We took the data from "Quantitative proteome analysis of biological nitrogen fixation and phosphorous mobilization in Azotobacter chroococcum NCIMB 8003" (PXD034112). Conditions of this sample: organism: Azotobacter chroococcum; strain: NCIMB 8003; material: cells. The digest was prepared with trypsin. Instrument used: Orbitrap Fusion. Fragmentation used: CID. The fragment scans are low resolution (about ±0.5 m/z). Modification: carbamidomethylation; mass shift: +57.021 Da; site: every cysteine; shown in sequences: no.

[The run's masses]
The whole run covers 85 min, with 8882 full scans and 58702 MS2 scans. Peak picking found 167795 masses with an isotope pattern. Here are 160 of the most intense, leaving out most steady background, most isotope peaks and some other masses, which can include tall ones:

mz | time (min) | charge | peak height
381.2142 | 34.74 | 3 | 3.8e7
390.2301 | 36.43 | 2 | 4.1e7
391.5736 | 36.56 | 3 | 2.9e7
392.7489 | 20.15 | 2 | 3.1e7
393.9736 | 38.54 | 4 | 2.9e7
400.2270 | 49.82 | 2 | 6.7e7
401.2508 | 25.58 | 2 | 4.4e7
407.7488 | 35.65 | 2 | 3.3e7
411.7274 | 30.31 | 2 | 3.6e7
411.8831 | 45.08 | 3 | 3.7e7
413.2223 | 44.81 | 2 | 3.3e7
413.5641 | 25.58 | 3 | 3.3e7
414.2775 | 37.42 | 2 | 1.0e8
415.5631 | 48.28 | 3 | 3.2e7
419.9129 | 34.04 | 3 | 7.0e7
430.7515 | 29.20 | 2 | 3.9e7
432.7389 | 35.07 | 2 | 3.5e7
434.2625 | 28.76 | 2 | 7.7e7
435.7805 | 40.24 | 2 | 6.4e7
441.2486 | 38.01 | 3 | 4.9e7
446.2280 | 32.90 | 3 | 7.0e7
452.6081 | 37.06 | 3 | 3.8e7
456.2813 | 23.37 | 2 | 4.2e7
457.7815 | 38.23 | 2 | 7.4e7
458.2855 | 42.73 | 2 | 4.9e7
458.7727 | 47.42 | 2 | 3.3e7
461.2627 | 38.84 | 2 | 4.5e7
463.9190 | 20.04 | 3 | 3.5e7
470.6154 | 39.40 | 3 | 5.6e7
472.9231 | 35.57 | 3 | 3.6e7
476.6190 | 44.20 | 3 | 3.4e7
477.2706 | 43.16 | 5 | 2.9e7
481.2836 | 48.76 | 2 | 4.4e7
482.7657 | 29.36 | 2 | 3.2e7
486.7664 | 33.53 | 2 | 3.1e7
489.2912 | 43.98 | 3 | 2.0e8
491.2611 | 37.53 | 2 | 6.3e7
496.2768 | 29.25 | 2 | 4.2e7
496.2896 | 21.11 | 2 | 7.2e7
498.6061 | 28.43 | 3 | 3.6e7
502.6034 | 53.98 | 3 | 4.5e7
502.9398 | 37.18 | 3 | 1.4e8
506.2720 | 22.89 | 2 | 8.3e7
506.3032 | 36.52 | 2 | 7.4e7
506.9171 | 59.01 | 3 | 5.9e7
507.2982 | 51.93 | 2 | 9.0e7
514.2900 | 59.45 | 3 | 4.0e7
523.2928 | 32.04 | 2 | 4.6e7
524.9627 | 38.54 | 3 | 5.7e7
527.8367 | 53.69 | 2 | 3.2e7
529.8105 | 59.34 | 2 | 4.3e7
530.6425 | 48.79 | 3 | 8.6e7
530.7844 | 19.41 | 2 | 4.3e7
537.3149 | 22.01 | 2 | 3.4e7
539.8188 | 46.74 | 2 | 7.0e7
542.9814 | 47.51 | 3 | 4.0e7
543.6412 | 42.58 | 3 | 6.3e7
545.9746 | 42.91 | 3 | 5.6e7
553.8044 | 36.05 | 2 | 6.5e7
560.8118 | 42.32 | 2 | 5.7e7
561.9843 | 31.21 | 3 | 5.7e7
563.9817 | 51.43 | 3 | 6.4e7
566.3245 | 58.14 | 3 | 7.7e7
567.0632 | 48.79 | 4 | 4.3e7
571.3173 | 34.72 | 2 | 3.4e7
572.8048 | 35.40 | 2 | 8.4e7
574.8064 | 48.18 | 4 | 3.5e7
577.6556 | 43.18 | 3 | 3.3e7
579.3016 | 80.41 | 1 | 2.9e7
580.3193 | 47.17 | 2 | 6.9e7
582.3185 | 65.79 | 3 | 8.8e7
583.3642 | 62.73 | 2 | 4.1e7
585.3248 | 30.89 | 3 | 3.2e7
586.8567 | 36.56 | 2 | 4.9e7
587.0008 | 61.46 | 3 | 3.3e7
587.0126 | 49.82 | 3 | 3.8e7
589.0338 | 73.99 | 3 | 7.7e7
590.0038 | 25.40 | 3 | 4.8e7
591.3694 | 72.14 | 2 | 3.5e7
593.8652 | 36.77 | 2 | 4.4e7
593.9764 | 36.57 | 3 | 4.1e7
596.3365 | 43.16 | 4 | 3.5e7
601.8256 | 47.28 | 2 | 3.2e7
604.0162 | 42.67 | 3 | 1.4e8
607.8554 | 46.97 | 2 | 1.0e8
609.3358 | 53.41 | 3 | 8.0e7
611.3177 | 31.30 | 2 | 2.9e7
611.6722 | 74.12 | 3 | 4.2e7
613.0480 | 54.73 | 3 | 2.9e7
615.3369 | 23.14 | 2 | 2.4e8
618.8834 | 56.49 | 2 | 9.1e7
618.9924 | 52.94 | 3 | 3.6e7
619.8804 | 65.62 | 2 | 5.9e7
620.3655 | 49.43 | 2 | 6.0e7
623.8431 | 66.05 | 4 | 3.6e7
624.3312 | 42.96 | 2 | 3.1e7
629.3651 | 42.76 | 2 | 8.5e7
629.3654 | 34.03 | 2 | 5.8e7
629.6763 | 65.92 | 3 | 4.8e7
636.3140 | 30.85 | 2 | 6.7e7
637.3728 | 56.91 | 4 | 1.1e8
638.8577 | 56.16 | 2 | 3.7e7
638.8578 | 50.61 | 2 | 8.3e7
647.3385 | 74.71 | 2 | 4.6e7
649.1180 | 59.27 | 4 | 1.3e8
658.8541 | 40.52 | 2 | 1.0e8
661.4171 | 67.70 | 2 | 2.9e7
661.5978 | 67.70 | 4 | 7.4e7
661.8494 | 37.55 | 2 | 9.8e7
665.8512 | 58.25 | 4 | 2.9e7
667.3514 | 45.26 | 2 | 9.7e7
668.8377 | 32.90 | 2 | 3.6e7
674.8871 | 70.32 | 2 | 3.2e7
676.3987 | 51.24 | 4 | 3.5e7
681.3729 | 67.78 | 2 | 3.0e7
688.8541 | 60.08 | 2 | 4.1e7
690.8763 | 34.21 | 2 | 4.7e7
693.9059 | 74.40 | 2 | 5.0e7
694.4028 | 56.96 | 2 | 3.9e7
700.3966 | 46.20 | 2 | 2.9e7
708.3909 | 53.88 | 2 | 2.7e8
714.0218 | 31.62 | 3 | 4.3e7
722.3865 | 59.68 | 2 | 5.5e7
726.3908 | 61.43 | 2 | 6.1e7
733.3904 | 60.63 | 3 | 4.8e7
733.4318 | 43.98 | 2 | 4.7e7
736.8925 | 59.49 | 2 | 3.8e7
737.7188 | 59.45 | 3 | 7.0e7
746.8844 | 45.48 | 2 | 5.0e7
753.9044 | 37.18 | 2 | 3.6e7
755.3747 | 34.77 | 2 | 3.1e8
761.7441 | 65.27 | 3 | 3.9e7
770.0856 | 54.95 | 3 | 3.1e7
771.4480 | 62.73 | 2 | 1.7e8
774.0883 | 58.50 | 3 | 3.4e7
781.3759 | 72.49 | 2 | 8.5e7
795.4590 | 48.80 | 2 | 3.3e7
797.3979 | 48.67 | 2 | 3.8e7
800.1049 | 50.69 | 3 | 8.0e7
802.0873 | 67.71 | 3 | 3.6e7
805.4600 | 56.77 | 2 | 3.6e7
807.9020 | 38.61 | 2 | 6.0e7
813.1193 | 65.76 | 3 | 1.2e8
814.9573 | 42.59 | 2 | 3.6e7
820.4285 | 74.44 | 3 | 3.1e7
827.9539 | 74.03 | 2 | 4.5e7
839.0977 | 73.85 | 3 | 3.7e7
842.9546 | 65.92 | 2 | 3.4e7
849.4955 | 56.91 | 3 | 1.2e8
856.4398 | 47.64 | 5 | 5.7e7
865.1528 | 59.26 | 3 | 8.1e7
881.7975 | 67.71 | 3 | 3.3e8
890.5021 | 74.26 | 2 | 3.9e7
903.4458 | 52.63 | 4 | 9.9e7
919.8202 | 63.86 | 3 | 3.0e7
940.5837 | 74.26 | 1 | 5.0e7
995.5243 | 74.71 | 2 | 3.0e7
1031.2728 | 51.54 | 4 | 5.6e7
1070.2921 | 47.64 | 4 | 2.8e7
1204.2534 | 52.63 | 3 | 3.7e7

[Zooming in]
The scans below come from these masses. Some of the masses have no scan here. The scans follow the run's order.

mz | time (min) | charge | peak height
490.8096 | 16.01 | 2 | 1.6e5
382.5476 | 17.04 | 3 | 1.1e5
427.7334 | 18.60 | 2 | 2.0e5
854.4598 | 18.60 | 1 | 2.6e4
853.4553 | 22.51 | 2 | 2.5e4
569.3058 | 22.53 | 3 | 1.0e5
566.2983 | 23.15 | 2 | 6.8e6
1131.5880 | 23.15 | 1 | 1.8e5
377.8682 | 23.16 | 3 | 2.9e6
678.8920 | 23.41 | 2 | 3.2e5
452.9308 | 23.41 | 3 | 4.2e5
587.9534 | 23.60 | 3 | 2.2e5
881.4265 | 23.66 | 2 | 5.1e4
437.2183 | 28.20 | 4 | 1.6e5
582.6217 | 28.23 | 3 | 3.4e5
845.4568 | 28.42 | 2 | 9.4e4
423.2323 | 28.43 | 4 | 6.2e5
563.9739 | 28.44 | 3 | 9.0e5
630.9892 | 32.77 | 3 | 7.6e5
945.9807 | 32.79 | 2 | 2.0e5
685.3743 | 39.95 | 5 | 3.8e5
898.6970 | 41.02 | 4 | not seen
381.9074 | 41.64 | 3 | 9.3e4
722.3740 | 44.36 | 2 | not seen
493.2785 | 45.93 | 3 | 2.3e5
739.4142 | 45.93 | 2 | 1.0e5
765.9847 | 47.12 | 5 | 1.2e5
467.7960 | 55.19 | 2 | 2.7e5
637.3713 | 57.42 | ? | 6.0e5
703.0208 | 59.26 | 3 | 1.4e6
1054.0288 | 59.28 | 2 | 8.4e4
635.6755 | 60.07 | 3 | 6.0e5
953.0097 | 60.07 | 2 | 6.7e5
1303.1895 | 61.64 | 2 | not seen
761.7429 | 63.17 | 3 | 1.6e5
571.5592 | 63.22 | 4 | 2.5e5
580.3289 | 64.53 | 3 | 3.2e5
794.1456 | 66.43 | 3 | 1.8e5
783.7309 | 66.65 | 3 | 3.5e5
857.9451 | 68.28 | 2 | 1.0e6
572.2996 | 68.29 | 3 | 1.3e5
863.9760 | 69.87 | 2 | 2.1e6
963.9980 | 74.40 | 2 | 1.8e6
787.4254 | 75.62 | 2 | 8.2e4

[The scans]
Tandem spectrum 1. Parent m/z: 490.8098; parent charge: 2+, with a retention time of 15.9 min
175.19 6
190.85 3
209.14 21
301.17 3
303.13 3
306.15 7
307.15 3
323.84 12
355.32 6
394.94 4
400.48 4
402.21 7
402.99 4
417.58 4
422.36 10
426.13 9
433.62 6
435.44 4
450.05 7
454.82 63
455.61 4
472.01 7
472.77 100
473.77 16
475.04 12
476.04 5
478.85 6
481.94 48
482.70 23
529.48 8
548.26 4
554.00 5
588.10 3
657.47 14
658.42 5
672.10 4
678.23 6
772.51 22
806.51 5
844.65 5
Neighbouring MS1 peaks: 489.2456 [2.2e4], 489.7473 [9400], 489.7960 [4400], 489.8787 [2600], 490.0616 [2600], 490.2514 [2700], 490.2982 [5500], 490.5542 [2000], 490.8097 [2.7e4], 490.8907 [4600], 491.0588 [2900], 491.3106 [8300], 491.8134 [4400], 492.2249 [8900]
Interpreted peaks: 175.19 y1, 209.14 b2, 303.13 y2, 306.15 b3-18, 422.36 y7^2, 481.94 precursor-18^2, 529.48 y4, 548.26 b5-17, 657.47 y5, 658.42 y5 iso1, 772.51 y6, 806.51 b7
Hits:
1) HADKLIKR - almost certain, 99%

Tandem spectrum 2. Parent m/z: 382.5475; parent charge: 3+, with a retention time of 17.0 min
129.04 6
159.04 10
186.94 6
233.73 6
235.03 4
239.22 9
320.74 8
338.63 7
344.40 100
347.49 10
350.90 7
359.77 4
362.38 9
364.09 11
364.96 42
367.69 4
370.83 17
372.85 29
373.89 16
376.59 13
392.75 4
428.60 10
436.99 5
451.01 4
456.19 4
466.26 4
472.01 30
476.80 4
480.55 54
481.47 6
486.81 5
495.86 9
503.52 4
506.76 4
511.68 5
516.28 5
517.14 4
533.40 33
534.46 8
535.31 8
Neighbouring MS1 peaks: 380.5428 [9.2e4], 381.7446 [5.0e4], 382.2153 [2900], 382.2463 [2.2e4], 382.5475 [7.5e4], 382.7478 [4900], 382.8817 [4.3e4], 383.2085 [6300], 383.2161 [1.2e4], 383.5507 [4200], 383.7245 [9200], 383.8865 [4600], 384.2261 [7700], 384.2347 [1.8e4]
Interpreted peaks: nothing assigned
Hits: unidentified

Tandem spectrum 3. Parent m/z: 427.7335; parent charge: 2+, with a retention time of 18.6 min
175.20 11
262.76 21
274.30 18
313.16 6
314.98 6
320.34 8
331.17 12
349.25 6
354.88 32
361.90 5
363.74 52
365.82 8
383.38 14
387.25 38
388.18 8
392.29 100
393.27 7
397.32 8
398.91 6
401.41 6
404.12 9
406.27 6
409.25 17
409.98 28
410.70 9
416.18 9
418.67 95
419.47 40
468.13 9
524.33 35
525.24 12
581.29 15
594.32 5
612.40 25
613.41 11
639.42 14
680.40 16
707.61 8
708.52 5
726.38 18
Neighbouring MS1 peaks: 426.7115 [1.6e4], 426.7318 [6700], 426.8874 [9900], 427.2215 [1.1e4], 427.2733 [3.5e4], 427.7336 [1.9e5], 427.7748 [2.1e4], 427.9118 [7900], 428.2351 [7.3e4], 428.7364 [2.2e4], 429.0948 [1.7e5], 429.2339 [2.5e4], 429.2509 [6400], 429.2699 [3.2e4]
Interpreted peaks: 175.20 y1, 262.76 y4^2, 274.30 y2, 313.16 b4-18, 320.34 y5^2, 331.17 b4, 354.88 y6-18^2, 363.74 y6^2, 383.38 y7-18^2, 387.25 y3, 388.18 y3 iso1, 392.29 y7^2, 418.67 precursor-18^2, 468.13 b5, 524.33 y4, 525.24 y4 iso1, 581.29 b6, 639.42 y5, 680.40 b7, 726.38 y6
Hits:
1) AGSDHLVR - almost certain, 99%

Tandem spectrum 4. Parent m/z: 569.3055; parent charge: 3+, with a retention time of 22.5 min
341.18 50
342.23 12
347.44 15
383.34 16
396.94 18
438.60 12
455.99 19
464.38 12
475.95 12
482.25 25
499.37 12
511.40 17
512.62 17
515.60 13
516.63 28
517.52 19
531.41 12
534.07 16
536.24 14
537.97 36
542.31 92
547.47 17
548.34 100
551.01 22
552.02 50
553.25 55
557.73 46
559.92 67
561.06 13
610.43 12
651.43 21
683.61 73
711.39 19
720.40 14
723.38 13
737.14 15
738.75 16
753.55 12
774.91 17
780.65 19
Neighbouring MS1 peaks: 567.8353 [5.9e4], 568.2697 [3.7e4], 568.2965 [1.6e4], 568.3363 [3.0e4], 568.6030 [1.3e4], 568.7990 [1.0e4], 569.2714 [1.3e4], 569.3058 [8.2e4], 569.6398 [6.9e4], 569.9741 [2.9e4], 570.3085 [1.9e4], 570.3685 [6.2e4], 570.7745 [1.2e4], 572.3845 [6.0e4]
Interpreted peaks: 341.18 y3, 511.40 b5, 610.43 b6, 683.61 b13^2, 711.39 b7, 780.65 b15^2
Hits:
1) SRAPVVTVM(ox)GHVDHGK - highly likely, 90%

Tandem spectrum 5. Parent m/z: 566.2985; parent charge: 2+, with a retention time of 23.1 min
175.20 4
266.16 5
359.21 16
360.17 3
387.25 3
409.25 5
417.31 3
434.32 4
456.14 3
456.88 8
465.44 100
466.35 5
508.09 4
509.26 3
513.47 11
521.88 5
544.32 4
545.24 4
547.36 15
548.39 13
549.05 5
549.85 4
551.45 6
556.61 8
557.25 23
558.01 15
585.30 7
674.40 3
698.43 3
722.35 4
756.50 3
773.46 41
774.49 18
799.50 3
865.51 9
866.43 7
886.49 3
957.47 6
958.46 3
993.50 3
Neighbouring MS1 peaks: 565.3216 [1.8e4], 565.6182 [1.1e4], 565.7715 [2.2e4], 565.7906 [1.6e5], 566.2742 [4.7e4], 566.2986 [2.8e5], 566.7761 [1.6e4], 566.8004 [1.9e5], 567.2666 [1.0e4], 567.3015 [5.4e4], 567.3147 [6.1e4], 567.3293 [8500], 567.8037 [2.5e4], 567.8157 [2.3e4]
Interpreted peaks: 359.21 b3, 360.17 b3 iso1, 387.25 y7^2, 417.31 y4-17, 434.32 y4, 465.44 y8^2, 547.36 y5, 557.25 precursor-18^2, 585.30 b5, 698.43 b6, 756.50 y7-17, 773.46 y7, 774.49 y7 iso1, 799.50 b7, 886.49 b8, 957.47 b9, 958.46 b9 iso1
Hits:
1) SDRPELTSAR - almost certain, 99%

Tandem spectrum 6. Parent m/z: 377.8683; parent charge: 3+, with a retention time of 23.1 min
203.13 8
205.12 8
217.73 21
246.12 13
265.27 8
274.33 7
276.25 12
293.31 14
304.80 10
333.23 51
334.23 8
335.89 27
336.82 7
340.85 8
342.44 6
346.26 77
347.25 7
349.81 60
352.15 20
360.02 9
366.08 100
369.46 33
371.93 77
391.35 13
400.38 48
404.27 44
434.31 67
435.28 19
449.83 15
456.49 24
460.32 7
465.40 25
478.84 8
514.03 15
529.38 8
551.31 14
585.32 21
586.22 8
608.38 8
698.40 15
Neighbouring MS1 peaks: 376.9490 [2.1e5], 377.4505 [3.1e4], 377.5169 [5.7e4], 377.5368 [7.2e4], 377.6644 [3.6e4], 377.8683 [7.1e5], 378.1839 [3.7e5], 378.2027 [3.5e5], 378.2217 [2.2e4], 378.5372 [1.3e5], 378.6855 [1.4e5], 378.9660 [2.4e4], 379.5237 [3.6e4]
Same neutral mass as scan 5, at another charge and at about the same time. Shared peaks include that scan's b5, b6, y4 and y8^2.
Interpreted peaks: 203.13 b2, 217.73 y4^2, 246.12 y2, 265.27 y5-18^2, 274.33 y5^2, 293.31 b5^2, 333.23 y3, 340.85 b6-18^2, 349.81 b6^2, 371.93 precursor-18^3, 391.35 b7-18^2, 400.38 b7^2, 434.31 y4, 435.28 y4 iso1, 465.40 y8^2, 529.38 y5-18, 585.32 b5, 586.22 b5 iso1, 698.40 b6
Hits:
1) SDRPELTSAR - almost certain, 99%

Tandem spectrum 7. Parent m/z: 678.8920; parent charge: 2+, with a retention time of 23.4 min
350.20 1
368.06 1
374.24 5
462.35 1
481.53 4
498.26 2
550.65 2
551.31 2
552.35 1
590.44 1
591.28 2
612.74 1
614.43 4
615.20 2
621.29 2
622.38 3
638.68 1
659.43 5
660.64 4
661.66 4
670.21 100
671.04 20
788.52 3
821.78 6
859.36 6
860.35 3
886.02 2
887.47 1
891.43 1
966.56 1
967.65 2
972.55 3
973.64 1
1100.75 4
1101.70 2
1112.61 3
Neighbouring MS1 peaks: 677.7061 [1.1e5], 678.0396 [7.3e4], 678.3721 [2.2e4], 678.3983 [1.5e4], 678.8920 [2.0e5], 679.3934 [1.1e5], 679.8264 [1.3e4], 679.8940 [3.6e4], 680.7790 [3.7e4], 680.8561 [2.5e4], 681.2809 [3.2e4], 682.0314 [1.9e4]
Interpreted peaks: 374.24 y4, 481.53 b4-17, 659.43 y7, 670.21 precursor-18^2, 788.52 y8, 859.36 y9, 860.35 y9 iso1, 972.55 y10, 973.64 y10 iso1, 1100.75 y11, 1101.70 y11 iso1
Hits:
1) QKKIAEGLDAAGR - almost certain, 99%

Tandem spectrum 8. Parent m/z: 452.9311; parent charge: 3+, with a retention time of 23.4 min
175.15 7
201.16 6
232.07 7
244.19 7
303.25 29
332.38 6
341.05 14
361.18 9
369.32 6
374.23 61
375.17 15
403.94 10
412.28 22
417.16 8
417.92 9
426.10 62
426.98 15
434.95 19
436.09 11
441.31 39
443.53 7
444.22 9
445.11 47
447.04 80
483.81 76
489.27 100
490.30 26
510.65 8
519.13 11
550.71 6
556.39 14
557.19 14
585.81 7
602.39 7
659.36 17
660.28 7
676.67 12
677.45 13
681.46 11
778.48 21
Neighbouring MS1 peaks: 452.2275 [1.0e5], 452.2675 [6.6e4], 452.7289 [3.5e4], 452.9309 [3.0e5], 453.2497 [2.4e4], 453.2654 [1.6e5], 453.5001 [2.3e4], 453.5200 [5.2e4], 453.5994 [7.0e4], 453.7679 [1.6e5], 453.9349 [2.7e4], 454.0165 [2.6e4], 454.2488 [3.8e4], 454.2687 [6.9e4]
Interpreted peaks: 175.15 y1, 232.07 y2, 303.25 y3, 369.32 b7-18^2, 374.23 y4, 375.17 y4 iso1, 434.95 b8^2, 447.04 precursor-18^3, 489.27 y5, 490.30 y5 iso1, 550.71 y11^2, 602.39 y6, 659.36 y7, 660.28 y7 iso1
Hits:
1) QKKIAEGLDAAGR - almost certain, 99%

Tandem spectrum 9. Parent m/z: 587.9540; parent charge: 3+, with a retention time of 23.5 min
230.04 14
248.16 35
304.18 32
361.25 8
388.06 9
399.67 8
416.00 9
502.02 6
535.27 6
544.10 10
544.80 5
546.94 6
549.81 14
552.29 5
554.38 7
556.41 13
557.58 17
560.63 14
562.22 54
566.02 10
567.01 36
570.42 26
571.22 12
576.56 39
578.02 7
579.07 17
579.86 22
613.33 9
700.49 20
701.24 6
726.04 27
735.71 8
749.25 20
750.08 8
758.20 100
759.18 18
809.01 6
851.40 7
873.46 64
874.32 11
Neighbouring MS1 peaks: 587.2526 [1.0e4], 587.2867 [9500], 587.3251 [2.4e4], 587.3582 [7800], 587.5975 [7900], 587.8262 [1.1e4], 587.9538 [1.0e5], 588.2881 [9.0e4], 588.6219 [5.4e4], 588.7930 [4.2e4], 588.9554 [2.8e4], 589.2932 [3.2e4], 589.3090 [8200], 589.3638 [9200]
Interpreted peaks: 248.16 y2, 361.25 b6^2, 388.06 b4, 399.67 y7^2, 535.27 b5, 549.81 y15^3, 613.33 y5, 700.49 b13^2, 758.20 b14^2
Hits:
1) DSGKM(ox)WGADGKLHDTK - highly likely, 90%

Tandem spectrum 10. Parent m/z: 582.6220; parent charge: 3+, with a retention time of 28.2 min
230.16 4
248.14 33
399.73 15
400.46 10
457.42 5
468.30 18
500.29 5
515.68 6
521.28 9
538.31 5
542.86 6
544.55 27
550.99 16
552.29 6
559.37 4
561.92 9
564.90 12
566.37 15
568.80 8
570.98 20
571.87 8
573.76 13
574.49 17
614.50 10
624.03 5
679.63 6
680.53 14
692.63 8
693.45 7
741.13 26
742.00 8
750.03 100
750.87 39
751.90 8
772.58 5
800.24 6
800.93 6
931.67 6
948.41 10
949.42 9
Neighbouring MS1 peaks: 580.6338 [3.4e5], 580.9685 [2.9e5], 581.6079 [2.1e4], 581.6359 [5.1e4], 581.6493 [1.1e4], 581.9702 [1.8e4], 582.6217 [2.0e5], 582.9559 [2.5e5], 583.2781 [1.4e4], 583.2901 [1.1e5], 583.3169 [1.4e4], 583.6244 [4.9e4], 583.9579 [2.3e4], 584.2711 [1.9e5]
Compared with scan 9, the neutral mass is about 16.00 Da lighter. The peaks in common include that scan's y2 and y7^2. Shifted by that mass, divided by the ion's charge: that scan's b13^2 to 692.63, b14^2 to 750.03, y15^3 to 544.55.
Interpreted peaks: 230.16 y2-18, 248.14 y2, 399.73 y7^2, 457.42 y8^2, 500.29 y4, 521.28 y10^2, 544.55 y15^3, 614.50 y11^2, 624.03 b12^2, 692.63 b13^2, 750.03 b14^2, 772.58 y14^2, 800.24 b15^2, 948.41 b9
Hits:
1) DSGKMWGADGKLHDTK - almost certain, 99%

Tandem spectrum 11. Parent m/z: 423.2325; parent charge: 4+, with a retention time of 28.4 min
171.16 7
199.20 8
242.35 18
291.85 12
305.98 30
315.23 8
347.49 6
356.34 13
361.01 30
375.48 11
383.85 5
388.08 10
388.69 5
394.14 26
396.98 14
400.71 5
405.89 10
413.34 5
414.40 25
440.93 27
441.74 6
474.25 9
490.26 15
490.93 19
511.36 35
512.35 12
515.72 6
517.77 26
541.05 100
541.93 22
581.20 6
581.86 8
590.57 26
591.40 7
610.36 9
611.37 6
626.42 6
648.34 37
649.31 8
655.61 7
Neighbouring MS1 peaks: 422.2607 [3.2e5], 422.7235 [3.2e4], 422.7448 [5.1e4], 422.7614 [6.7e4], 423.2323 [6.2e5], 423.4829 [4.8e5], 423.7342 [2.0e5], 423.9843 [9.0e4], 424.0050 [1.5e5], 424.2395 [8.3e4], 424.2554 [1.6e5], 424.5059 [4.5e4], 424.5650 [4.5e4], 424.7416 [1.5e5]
Interpreted peaks: 171.16 y3^2, 305.98 b6^2, 315.23 b3, 356.34 b7^2, 361.01 y10^3, 375.48 y7^2, 394.14 y11^3 or b4-18, 396.98 b8-18^2, 405.89 b8^2, 440.93 y8^2, 490.26 y9^2, 511.36 b5, 512.35 b5 iso1, 541.05 y10^2, 590.57 y11^2, 610.36 b6
Hits:
1) SRAPVVTVMGHVDHGK - almost certain, 99%

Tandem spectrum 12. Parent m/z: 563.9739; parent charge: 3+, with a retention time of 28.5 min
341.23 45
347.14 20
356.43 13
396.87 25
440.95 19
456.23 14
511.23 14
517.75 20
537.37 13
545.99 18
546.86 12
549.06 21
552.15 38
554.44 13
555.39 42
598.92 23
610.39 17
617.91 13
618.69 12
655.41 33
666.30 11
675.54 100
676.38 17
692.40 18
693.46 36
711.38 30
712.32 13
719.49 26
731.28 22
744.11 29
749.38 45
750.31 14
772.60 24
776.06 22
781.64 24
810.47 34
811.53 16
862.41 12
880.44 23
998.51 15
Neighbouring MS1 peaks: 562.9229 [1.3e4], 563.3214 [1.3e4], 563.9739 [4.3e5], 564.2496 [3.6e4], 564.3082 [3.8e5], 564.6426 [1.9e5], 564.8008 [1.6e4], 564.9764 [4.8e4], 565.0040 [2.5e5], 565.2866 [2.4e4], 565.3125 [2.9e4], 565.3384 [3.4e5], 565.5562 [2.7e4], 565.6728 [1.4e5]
The same neutral mass as scan 11, at another charge and at about the same time. Recurring here: scan 11's b5, b6, b7^2 and y8^2.
Interpreted peaks: 341.23 y3, 356.43 b7^2, 396.87 b8-18^2, 440.95 y8^2, 456.23 y4, 511.23 b5, 555.39 y5, 610.39 b6, 617.91 b12^2, 675.54 b13^2, 692.40 y6, 693.46 b7-18, 711.38 b7, 712.32 b7 iso1, 744.11 b14^2, 749.38 y7, 750.31 y7 iso1, 772.60 b15^2, 810.47 b8, 811.53 b8 iso1, 862.41 y8-18, 880.44 y8, 998.51 b10
Hits:
1) SRAPVVTVMGHVDHGK - almost certain, 99%

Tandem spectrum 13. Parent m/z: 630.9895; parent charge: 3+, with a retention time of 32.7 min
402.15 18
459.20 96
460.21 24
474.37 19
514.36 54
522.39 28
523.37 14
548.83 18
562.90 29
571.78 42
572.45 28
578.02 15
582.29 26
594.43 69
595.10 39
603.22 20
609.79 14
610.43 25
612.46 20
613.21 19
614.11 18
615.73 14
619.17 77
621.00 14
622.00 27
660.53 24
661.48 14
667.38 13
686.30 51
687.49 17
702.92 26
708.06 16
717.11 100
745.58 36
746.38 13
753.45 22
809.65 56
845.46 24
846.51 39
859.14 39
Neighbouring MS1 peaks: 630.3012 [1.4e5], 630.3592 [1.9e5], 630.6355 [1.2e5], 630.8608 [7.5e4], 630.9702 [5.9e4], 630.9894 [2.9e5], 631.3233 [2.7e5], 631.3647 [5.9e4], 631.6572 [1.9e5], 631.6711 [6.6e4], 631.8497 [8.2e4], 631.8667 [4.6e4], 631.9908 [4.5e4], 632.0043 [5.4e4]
Interpreted peaks: 402.15 y3, 459.20 y4, 460.21 y4 iso1, 474.37 y9^2, 514.36 b10-18^2, 572.45 y5, 582.29 b6, 603.22 b11^2, 660.53 b13^2, 686.30 y7, 687.49 y7 iso1, 717.11 b14^2, 745.58 b15^2, 753.45 y14^2, 809.65 b16^2, 846.51 y8, 859.14 b17^2
Hits:
1) RGTAPVTCTTCGGIGQVR - almost certain, 99%

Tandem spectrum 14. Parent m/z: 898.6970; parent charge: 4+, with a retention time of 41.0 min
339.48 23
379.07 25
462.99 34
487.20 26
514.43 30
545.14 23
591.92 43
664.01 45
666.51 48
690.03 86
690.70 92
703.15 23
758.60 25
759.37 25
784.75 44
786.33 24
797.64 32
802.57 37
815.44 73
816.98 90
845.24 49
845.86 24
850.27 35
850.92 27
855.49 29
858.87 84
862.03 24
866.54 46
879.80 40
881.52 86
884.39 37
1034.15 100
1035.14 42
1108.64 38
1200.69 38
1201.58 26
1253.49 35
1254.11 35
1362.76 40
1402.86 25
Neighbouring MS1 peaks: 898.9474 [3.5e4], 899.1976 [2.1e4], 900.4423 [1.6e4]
Interpreted peaks: nothing assigned
Hits: no reliable match

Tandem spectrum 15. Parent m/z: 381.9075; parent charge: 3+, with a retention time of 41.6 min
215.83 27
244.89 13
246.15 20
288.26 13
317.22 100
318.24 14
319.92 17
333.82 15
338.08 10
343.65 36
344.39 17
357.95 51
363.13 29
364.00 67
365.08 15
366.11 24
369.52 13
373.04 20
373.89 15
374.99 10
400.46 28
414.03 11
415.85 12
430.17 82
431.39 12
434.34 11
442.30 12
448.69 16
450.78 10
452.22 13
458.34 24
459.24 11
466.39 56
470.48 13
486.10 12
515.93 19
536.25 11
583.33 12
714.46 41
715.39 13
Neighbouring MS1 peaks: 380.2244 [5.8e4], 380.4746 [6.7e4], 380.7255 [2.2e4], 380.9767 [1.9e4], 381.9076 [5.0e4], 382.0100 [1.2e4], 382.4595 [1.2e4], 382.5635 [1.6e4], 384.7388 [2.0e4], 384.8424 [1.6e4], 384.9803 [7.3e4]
Interpreted peaks: 215.83 y4^2, 246.15 y2, 317.22 y3, 357.95 b6^2, 430.17 y4, 442.30 a4, 466.39 y8^2, 515.93 y9^2, 583.33 b5, 714.46 b6, 715.39 b6 iso1
Hits:
1) LVKEIMIAAR - highly likely, 90%
2) LVKEIMLAAR - less likely, 10%
The sequence fits with Ile and with Leu.

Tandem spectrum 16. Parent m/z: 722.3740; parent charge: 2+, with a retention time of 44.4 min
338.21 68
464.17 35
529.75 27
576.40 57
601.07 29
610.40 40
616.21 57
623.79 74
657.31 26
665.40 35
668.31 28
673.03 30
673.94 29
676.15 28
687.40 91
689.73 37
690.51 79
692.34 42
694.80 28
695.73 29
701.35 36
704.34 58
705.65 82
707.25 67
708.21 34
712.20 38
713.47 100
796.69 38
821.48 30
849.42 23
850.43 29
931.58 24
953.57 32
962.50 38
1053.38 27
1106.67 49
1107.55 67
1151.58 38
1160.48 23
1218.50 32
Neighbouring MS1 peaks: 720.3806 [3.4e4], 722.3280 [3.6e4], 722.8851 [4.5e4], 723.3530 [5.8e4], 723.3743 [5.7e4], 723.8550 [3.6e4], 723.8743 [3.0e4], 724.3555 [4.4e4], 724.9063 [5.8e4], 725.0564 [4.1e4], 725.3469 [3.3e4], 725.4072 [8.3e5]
Interpreted peaks: 338.21 y2, 673.03 y12^2, 713.47 precursor-18^2, 821.48 b8, 1106.67 b11, 1160.48 y10
Hits:
1) VLADGHDIVADYR - more likely than not, 80%

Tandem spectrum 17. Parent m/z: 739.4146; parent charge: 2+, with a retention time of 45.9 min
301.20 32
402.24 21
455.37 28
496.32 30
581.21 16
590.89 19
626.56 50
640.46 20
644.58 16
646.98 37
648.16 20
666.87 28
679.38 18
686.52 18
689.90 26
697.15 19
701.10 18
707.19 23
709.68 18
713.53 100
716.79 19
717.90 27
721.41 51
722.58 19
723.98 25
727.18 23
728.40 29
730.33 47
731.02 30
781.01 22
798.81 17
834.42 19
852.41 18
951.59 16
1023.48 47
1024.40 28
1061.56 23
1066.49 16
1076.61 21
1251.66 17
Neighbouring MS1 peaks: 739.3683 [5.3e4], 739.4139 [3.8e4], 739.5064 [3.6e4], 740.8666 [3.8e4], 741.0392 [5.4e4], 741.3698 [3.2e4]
Interpreted peaks: 301.20 y3, 402.24 y4, 590.89 y11^2, 626.56 y12^2, 679.38 b7-18, 730.33 precursor-18^2, 834.42 b8, 852.41 y8, 951.59 y9, 1066.49 y10, 1076.61 b10, 1251.66 y12
Hits:
1) LLANDVAHLETPGK - almost certain, 99%

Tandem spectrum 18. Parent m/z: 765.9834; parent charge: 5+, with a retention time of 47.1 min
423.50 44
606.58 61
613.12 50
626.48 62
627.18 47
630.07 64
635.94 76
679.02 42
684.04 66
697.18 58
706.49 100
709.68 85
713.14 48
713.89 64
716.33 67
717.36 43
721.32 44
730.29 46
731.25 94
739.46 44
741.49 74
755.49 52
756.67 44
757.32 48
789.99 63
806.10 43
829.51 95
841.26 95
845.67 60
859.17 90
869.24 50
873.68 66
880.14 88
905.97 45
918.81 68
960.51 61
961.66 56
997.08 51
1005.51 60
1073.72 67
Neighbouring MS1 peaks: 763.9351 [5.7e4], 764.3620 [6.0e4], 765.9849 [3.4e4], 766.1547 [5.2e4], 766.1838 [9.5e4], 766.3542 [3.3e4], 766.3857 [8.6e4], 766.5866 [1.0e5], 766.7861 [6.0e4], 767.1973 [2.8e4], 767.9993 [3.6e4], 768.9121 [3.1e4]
Interpreted peaks: 627.18 b12^2, 841.26 b16^2, 845.67 y7, 859.17 y22^3, 873.68 b8, 960.51 y8, 1073.72 y9
Hits:
1) AVNDRFGIANGHVETVHSYTNDQNLIDNFHKGSR - highly likely, 90%

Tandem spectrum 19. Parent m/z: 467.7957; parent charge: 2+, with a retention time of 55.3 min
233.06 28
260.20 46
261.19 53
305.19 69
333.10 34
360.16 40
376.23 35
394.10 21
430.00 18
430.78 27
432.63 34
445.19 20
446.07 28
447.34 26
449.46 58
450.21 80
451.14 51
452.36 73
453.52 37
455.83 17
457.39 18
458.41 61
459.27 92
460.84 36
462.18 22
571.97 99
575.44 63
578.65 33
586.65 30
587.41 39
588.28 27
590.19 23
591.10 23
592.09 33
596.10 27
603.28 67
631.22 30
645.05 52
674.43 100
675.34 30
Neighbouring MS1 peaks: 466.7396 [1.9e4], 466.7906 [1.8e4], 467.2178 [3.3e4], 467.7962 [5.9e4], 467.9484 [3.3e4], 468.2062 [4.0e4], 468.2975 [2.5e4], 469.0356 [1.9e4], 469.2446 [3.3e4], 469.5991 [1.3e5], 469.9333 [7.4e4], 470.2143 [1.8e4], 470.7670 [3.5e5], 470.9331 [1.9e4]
Interpreted peaks: 233.06 a2, 261.19 b2, 360.16 b3, 445.19 y4-17 or a4, 462.18 y4, 575.44 y5, 674.43 y6, 675.34 y6 iso1
Hits:
1) LFVLSTVR - about even, 55%

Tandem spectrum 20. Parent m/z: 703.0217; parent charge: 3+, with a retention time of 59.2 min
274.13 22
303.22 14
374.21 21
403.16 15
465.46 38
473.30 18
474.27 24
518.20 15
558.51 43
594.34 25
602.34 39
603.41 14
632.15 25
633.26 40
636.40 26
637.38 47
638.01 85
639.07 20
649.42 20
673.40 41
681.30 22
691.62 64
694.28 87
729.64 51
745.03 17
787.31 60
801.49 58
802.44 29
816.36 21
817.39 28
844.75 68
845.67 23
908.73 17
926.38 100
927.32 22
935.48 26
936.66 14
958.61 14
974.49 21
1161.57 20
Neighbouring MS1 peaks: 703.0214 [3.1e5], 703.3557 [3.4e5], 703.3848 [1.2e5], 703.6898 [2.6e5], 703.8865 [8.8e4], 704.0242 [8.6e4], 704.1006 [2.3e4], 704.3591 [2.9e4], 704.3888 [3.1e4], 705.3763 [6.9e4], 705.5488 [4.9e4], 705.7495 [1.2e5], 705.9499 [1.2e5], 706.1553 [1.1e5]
Interpreted peaks: 274.13 y2, 403.16 y3 or b3-17, 465.46 y8^2, 474.27 y4, 518.20 b4-17, 558.51 y9^2, 602.34 y5, 603.41 y5 iso1, 632.15 b5-18, 633.26 b5-17, 637.38 y11^2, 673.40 y6, 694.28 y12^2, 729.64 y13^2, 787.31 y14^2, 801.49 y7, 802.44 y7 iso1, 816.36 b7-18, 817.39 b14^2 or b7-17, 844.75 y15^2, 926.38 y16^2
Hits:
1) QQYDDAISAWKQAQAEVR - almost certain, 99%

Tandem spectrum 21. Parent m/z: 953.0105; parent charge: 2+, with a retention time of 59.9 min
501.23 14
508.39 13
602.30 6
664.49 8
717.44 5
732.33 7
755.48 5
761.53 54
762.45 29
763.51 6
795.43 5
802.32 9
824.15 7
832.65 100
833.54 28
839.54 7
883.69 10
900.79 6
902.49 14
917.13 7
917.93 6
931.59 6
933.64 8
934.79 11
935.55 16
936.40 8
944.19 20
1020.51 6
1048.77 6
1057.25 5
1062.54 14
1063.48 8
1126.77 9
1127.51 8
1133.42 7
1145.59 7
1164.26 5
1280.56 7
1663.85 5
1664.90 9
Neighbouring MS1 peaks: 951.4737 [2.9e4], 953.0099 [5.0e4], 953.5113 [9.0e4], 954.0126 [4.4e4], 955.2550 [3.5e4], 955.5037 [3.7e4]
Interpreted peaks: 508.39 y4, 664.49 y6, 755.48 b7-17, 761.53 y7, 762.45 y7 iso1, 832.65 y8 or y16^2, 933.64 y9, 944.19 precursor-18^2, 1062.54 y10, 1063.48 y10 iso1, 1126.77 b11-18, 1127.51 b11-17, 1663.85 y16
Hits:
1) QLPASQFAETAPGVYVAR - almost certain, 99%

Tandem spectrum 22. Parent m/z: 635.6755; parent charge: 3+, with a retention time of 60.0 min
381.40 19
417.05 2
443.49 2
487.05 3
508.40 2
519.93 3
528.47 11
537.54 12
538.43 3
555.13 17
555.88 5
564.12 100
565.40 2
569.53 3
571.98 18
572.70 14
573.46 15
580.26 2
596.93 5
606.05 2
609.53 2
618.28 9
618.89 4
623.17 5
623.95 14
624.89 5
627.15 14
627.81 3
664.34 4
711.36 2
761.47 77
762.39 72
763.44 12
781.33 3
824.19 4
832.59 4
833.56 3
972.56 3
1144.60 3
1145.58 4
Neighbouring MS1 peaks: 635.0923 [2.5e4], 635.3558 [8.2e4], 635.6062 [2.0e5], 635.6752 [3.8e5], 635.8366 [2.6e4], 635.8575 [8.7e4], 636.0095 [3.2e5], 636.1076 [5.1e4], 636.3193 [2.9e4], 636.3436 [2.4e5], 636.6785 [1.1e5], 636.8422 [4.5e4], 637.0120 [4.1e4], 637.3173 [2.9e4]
The same neutral mass as scan 21, at another charge and at about the same time. The peaks in common include scan 21's y4, y6 and y7.
Interpreted peaks: 381.40 y7^2, 487.05 b9^2, 508.40 y4, 528.47 b10-18^2, 537.54 b10^2, 564.12 b11-18^2, 572.70 b11^2, 664.34 y6, 761.47 y7, 972.56 b9, 1144.60 b11
Hits:
1) QLPASQFAETAPGVYVAR - highly likely, 90%

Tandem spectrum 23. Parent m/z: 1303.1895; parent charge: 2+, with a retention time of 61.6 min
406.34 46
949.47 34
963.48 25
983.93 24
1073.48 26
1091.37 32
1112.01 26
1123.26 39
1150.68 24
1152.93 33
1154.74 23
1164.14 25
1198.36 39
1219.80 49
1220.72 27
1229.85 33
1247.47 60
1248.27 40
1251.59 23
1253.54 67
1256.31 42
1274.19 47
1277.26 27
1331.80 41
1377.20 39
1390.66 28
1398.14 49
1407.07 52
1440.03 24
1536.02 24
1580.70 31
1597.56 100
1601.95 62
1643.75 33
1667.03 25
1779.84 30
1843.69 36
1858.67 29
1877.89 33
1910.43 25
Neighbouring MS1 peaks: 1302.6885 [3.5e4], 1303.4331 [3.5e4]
Interpreted peaks: 1251.59 y12, 1667.03 b15
Hits:
1) HLRSGDFLNVSKNPTATFESTGVK - about even, 45%
2) GWLRQRLNSSADAADLAQDTFIR picked at isotope +1 - less likely, 25%
Another sequence also explains some of the peaks.

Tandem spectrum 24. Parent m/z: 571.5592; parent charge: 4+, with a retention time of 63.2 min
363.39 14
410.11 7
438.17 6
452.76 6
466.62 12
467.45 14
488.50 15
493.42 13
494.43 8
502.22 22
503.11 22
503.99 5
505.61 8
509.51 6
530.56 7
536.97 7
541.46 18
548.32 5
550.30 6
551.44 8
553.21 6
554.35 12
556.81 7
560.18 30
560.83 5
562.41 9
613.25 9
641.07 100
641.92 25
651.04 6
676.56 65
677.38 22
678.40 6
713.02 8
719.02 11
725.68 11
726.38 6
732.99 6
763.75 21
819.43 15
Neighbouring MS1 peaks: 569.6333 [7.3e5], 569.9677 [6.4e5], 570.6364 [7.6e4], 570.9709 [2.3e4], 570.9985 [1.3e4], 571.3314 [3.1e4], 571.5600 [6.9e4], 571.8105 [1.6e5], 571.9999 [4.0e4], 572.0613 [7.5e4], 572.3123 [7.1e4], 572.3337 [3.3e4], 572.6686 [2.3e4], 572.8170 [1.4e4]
Interpreted peaks: 502.22 b11^2, 541.46 y10^2 or y4, 641.07 y13^2, 676.56 y14^2, 732.99 y15^2, 819.43 b9
Hits:
1) TAKYGGLGALAGAAAGALIDHDNR - highly likely, 90%

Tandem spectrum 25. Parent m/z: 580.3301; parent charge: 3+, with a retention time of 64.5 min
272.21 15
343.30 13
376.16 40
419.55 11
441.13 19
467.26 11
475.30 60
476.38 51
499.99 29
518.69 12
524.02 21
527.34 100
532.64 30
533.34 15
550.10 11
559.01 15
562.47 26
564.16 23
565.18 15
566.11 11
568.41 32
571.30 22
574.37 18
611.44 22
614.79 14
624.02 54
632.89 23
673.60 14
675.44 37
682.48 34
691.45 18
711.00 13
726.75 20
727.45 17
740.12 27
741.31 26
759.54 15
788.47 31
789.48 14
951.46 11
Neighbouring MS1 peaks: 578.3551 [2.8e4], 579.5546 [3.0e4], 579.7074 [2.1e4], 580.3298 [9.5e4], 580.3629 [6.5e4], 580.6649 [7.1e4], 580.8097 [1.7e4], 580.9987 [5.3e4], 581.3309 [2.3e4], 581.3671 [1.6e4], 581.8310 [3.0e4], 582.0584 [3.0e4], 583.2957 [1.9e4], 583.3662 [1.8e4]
Interpreted peaks: 376.16 y4, 467.26 b9-18^2, 475.30 y5, 524.02 b10-18^2, 574.37 y6, 624.02 b12-18^2, 632.89 b12^2, 673.60 b13-18^2, 675.44 y7, 682.48 b13^2, 711.00 b14^2, 759.54 b15-18^2, 788.47 y8, 789.48 y8 iso1, 951.46 b9
Hits:
1) GGRIFTFTALTVVGDGK - highly likely, 90%

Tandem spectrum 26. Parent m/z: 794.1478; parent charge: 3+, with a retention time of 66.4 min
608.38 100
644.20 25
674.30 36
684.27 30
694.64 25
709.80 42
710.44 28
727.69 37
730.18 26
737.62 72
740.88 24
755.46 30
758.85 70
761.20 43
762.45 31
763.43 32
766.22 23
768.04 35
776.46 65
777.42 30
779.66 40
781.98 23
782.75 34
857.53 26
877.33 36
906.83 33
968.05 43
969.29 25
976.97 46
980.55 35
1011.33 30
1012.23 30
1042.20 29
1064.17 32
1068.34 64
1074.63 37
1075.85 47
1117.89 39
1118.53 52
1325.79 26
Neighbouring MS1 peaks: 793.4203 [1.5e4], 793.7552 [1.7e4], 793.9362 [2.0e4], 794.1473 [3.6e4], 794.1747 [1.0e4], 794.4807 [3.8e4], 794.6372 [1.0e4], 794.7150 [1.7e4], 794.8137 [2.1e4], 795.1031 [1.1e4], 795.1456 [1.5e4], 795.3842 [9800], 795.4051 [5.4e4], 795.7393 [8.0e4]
Interpreted peaks: 694.64 y18^3, 727.69 y19^3, 761.20 y20^3, 763.43 b14^2 or y13^2, 877.33 y15^2, 976.97 y17^2, 1011.33 b18^2, 1068.34 b19^2, 1117.89 b20^2, 1325.79 b12
Hits:
1) VTVQSLEVVRVDAERNLLLVK - highly likely, 90%

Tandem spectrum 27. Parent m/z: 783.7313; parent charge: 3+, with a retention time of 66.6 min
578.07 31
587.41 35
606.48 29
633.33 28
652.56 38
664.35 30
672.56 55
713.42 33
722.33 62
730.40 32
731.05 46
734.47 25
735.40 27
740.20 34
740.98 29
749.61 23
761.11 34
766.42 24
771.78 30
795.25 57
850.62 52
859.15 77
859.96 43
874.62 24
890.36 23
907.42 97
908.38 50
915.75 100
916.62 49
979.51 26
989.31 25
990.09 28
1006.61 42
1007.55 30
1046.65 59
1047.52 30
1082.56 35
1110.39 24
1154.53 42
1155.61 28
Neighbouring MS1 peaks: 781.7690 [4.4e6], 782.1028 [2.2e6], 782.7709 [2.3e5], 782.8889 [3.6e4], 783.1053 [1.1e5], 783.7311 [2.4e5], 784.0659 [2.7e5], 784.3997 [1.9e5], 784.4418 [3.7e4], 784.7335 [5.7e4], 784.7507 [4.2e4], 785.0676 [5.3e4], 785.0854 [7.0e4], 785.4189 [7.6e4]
Interpreted peaks: 606.48 y5, 633.33 b6, 652.56 y12^2, 672.56 b12^2, 730.40 y13^2, 735.40 y6, 795.25 y14^2, 850.62 y7, 859.15 y15^2, 890.36 b8, 907.42 y8, 908.38 y8 iso1, 915.75 y16^2, 989.31 y17^2, 1006.61 y9, 1007.55 y9 iso1, 1046.65 b9 or y18^2
Hits:
1) ADADFLQERPTVVGDEGRFNL - almost certain, 99%

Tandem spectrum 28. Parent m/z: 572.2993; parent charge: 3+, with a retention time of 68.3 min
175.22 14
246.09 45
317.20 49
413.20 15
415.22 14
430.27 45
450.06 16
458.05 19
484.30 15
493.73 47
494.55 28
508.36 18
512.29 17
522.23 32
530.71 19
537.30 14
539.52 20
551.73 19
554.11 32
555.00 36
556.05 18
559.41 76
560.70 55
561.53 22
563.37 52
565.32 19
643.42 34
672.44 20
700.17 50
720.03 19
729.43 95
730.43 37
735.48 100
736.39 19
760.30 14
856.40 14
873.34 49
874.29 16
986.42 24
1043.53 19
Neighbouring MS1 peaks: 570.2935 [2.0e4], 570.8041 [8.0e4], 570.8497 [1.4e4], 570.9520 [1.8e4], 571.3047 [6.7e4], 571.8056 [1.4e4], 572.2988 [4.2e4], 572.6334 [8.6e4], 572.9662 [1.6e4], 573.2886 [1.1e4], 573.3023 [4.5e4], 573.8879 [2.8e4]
Interpreted peaks: 175.22 y1, 246.09 y2, 317.20 y3, 430.27 y4, 493.73 b9^2, 522.23 b10^2, 559.41 y5, 643.42 b12^2, 672.44 y6, 700.17 b13^2, 729.43 y7, 730.43 y7 iso1, 735.48 b14^2, 760.30 b7, 873.34 b8, 874.29 b8 iso1, 986.42 b9, 1043.53 b10
Hits:
1) SNENEADLIGLELAAR - almost certain, 99%

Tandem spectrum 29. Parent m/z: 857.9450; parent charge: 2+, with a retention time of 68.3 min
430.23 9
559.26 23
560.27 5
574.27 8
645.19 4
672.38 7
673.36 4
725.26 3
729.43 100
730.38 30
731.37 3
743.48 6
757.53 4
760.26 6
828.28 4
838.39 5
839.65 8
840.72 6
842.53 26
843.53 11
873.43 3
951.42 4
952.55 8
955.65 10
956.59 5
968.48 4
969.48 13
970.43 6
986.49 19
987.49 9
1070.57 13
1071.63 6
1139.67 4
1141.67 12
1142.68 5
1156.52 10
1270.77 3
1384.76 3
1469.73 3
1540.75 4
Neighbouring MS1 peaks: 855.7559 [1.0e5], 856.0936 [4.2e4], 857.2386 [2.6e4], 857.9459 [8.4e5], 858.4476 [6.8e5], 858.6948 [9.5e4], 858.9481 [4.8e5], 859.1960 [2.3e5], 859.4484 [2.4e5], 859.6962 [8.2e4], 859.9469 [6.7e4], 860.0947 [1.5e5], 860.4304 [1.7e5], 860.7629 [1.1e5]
Same neutral mass as scan 28, in a different charge state and at about the same time. Recurring here: scan 28's b7, b8, b9, y4, y5, y6 and y7.
Interpreted peaks: 430.23 y4, 559.26 y5, 560.27 y5 iso1, 574.27 b5, 645.19 b6, 672.38 y6, 673.36 y6 iso1, 729.43 y7, 730.38 y7 iso1, 757.53 y14^2, 760.26 b7, 842.53 y8, 843.53 y8 iso1, 873.43 b8, 955.65 y9, 956.59 y9 iso1, 968.48 b9-18, 969.48 b9-17, 970.43 b9-17 iso1, 986.49 b9, 987.49 b9 iso1, 1070.57 y10, 1071.63 y10 iso1, 1141.67 y11, 1142.68 y11 iso1, 1156.52 b11, 1270.77 y12, 1384.76 y13, 1469.73 b14, 1540.75 b15
Hits:
1) SNENEADLIGLELAAR - almost certain, 99%

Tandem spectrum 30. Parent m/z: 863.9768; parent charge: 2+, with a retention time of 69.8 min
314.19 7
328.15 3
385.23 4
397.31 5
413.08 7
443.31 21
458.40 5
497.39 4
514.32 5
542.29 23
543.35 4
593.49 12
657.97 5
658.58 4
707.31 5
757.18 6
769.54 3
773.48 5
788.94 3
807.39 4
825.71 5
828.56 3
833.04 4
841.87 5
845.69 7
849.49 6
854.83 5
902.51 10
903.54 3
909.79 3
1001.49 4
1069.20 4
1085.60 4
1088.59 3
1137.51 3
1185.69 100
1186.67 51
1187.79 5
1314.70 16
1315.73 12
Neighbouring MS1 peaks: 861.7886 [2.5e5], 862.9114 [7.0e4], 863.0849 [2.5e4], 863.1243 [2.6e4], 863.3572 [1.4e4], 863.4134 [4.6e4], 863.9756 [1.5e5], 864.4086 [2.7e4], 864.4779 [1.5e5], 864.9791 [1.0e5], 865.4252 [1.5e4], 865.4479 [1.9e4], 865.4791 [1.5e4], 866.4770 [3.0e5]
Interpreted peaks: 314.19 b3, 385.23 a4, 458.40 y4, 514.32 a5, 542.29 b5, 543.35 b5 iso1, 593.49 y11^2, 657.97 y12^2, 658.58 y6, 707.31 y13^2, 757.18 y14^2, 773.48 y7, 807.39 b8-18, 902.51 y8, 903.54 y8 iso1, 1001.49 y9, 1088.59 y10, 1185.69 y11, 1186.67 y11 iso1, 1314.70 y12, 1315.73 y12 iso1
Hits:
1) VDVVEPSVEDTVGILR - almost certain, 99%

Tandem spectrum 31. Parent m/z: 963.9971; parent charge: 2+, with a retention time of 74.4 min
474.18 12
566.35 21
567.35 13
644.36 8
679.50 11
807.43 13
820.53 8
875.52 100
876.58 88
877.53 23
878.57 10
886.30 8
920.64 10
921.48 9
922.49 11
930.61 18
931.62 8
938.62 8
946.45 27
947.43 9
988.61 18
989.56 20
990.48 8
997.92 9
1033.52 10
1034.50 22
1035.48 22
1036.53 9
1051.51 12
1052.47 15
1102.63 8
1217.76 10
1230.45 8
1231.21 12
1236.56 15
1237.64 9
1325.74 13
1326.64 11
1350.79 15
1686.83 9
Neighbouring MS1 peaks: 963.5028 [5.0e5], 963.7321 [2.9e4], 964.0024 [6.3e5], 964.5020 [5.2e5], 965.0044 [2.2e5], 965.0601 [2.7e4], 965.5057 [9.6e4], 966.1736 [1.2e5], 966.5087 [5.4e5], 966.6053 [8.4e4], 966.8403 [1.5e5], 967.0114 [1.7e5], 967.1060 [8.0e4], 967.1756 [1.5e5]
Interpreted peaks: 474.18 y4, 644.36 y6, 807.43 y7, 1102.63 b9-18, 1236.56 y10, 1237.64 y10 iso1
Hits:
1) NNTTFLNEWYAVDLVK - highly likely, 90%
2) MFSNTEDLLPVISFNAK picked at isotope +1 - less likely, 5%
Another sequence also explains some of the peaks.

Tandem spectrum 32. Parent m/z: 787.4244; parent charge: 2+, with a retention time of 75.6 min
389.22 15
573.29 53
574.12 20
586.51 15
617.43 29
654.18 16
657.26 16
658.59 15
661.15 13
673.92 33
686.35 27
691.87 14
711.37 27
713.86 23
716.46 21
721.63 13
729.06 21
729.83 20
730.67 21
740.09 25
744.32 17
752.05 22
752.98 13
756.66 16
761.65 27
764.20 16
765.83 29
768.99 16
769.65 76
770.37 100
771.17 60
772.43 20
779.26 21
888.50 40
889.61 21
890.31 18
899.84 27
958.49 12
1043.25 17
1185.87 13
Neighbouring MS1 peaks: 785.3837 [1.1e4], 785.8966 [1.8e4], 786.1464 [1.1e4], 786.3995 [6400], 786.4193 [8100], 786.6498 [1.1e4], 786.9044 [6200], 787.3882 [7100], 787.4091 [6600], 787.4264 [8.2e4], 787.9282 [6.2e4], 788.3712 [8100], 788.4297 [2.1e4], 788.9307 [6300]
Interpreted peaks: 389.22 y3, 573.29 b6, 574.12 b6 iso1, 617.43 y5, 686.35 b7, 716.46 y6, 770.37 b8-17, 888.50 y8, 889.61 y8 iso1
Hits:
1) (pyro)-QGEGFAITAVDLTLR - highly likely, 90%

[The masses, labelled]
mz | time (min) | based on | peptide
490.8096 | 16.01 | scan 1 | HADKLIKR
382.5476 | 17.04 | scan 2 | not assigned
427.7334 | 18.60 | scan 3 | AGSDHLVR
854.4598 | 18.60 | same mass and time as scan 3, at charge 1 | AGSDHLVR
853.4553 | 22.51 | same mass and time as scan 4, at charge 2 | SRAPVVTVM(ox)GHVDHGK
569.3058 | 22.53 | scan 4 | SRAPVVTVM(ox)GHVDHGK
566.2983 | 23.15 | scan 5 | SDRPELTSAR
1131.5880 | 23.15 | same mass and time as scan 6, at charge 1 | SDRPELTSAR
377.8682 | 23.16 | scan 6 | SDRPELTSAR
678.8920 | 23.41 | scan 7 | QKKIAEGLDAAGR
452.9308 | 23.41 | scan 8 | QKKIAEGLDAAGR
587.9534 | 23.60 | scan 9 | DSGKM(ox)WGADGKLHDTK
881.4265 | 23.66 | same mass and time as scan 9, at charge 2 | DSGKM(ox)WGADGKLHDTK
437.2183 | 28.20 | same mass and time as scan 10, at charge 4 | DSGKMWGADGKLHDTK
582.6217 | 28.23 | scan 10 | DSGKMWGADGKLHDTK
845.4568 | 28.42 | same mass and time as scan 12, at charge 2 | SRAPVVTVMGHVDHGK
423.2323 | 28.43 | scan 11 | SRAPVVTVMGHVDHGK
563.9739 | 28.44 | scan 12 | SRAPVVTVMGHVDHGK
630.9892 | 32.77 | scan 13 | RGTAPVTCTTCGGIGQVR
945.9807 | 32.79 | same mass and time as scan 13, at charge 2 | RGTAPVTCTTCGGIGQVR
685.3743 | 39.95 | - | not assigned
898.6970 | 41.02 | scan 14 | not assigned
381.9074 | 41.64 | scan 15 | LVKEIMIAAR
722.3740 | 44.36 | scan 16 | VLADGHDIVADYR (uncertain)
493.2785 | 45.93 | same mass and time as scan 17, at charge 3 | LLANDVAHLETPGK
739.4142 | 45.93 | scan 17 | LLANDVAHLETPGK
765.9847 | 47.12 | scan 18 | AVNDRFGIANGHVETVHSYTNDQNLIDNFHKGSR
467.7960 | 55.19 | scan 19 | LFVLSTVR (uncertain)
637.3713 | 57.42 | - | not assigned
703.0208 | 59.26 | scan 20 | QQYDDAISAWKQAQAEVR
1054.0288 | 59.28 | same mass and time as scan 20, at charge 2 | QQYDDAISAWKQAQAEVR
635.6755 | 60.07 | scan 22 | QLPASQFAETAPGVYVAR
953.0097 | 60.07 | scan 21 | QLPASQFAETAPGVYVAR
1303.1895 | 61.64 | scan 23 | HLRSGDFLNVSKNPTATFESTGVK (only a guess)
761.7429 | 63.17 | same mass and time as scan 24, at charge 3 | TAKYGGLGALAGAAAGALIDHDNR
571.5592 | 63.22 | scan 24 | TAKYGGLGALAGAAAGALIDHDNR
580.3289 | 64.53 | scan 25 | GGRIFTFTALTVVGDGK
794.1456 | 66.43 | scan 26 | VTVQSLEVVRVDAERNLLLVK
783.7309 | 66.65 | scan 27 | ADADFLQERPTVVGDEGRFNL
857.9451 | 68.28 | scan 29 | SNENEADLIGLELAAR
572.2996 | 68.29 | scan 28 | SNENEADLIGLELAAR
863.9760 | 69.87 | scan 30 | VDVVEPSVEDTVGILR
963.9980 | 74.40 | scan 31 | NNTTFLNEWYAVDLVK
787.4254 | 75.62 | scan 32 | (pyro)-QGEGFAITAVDLTLR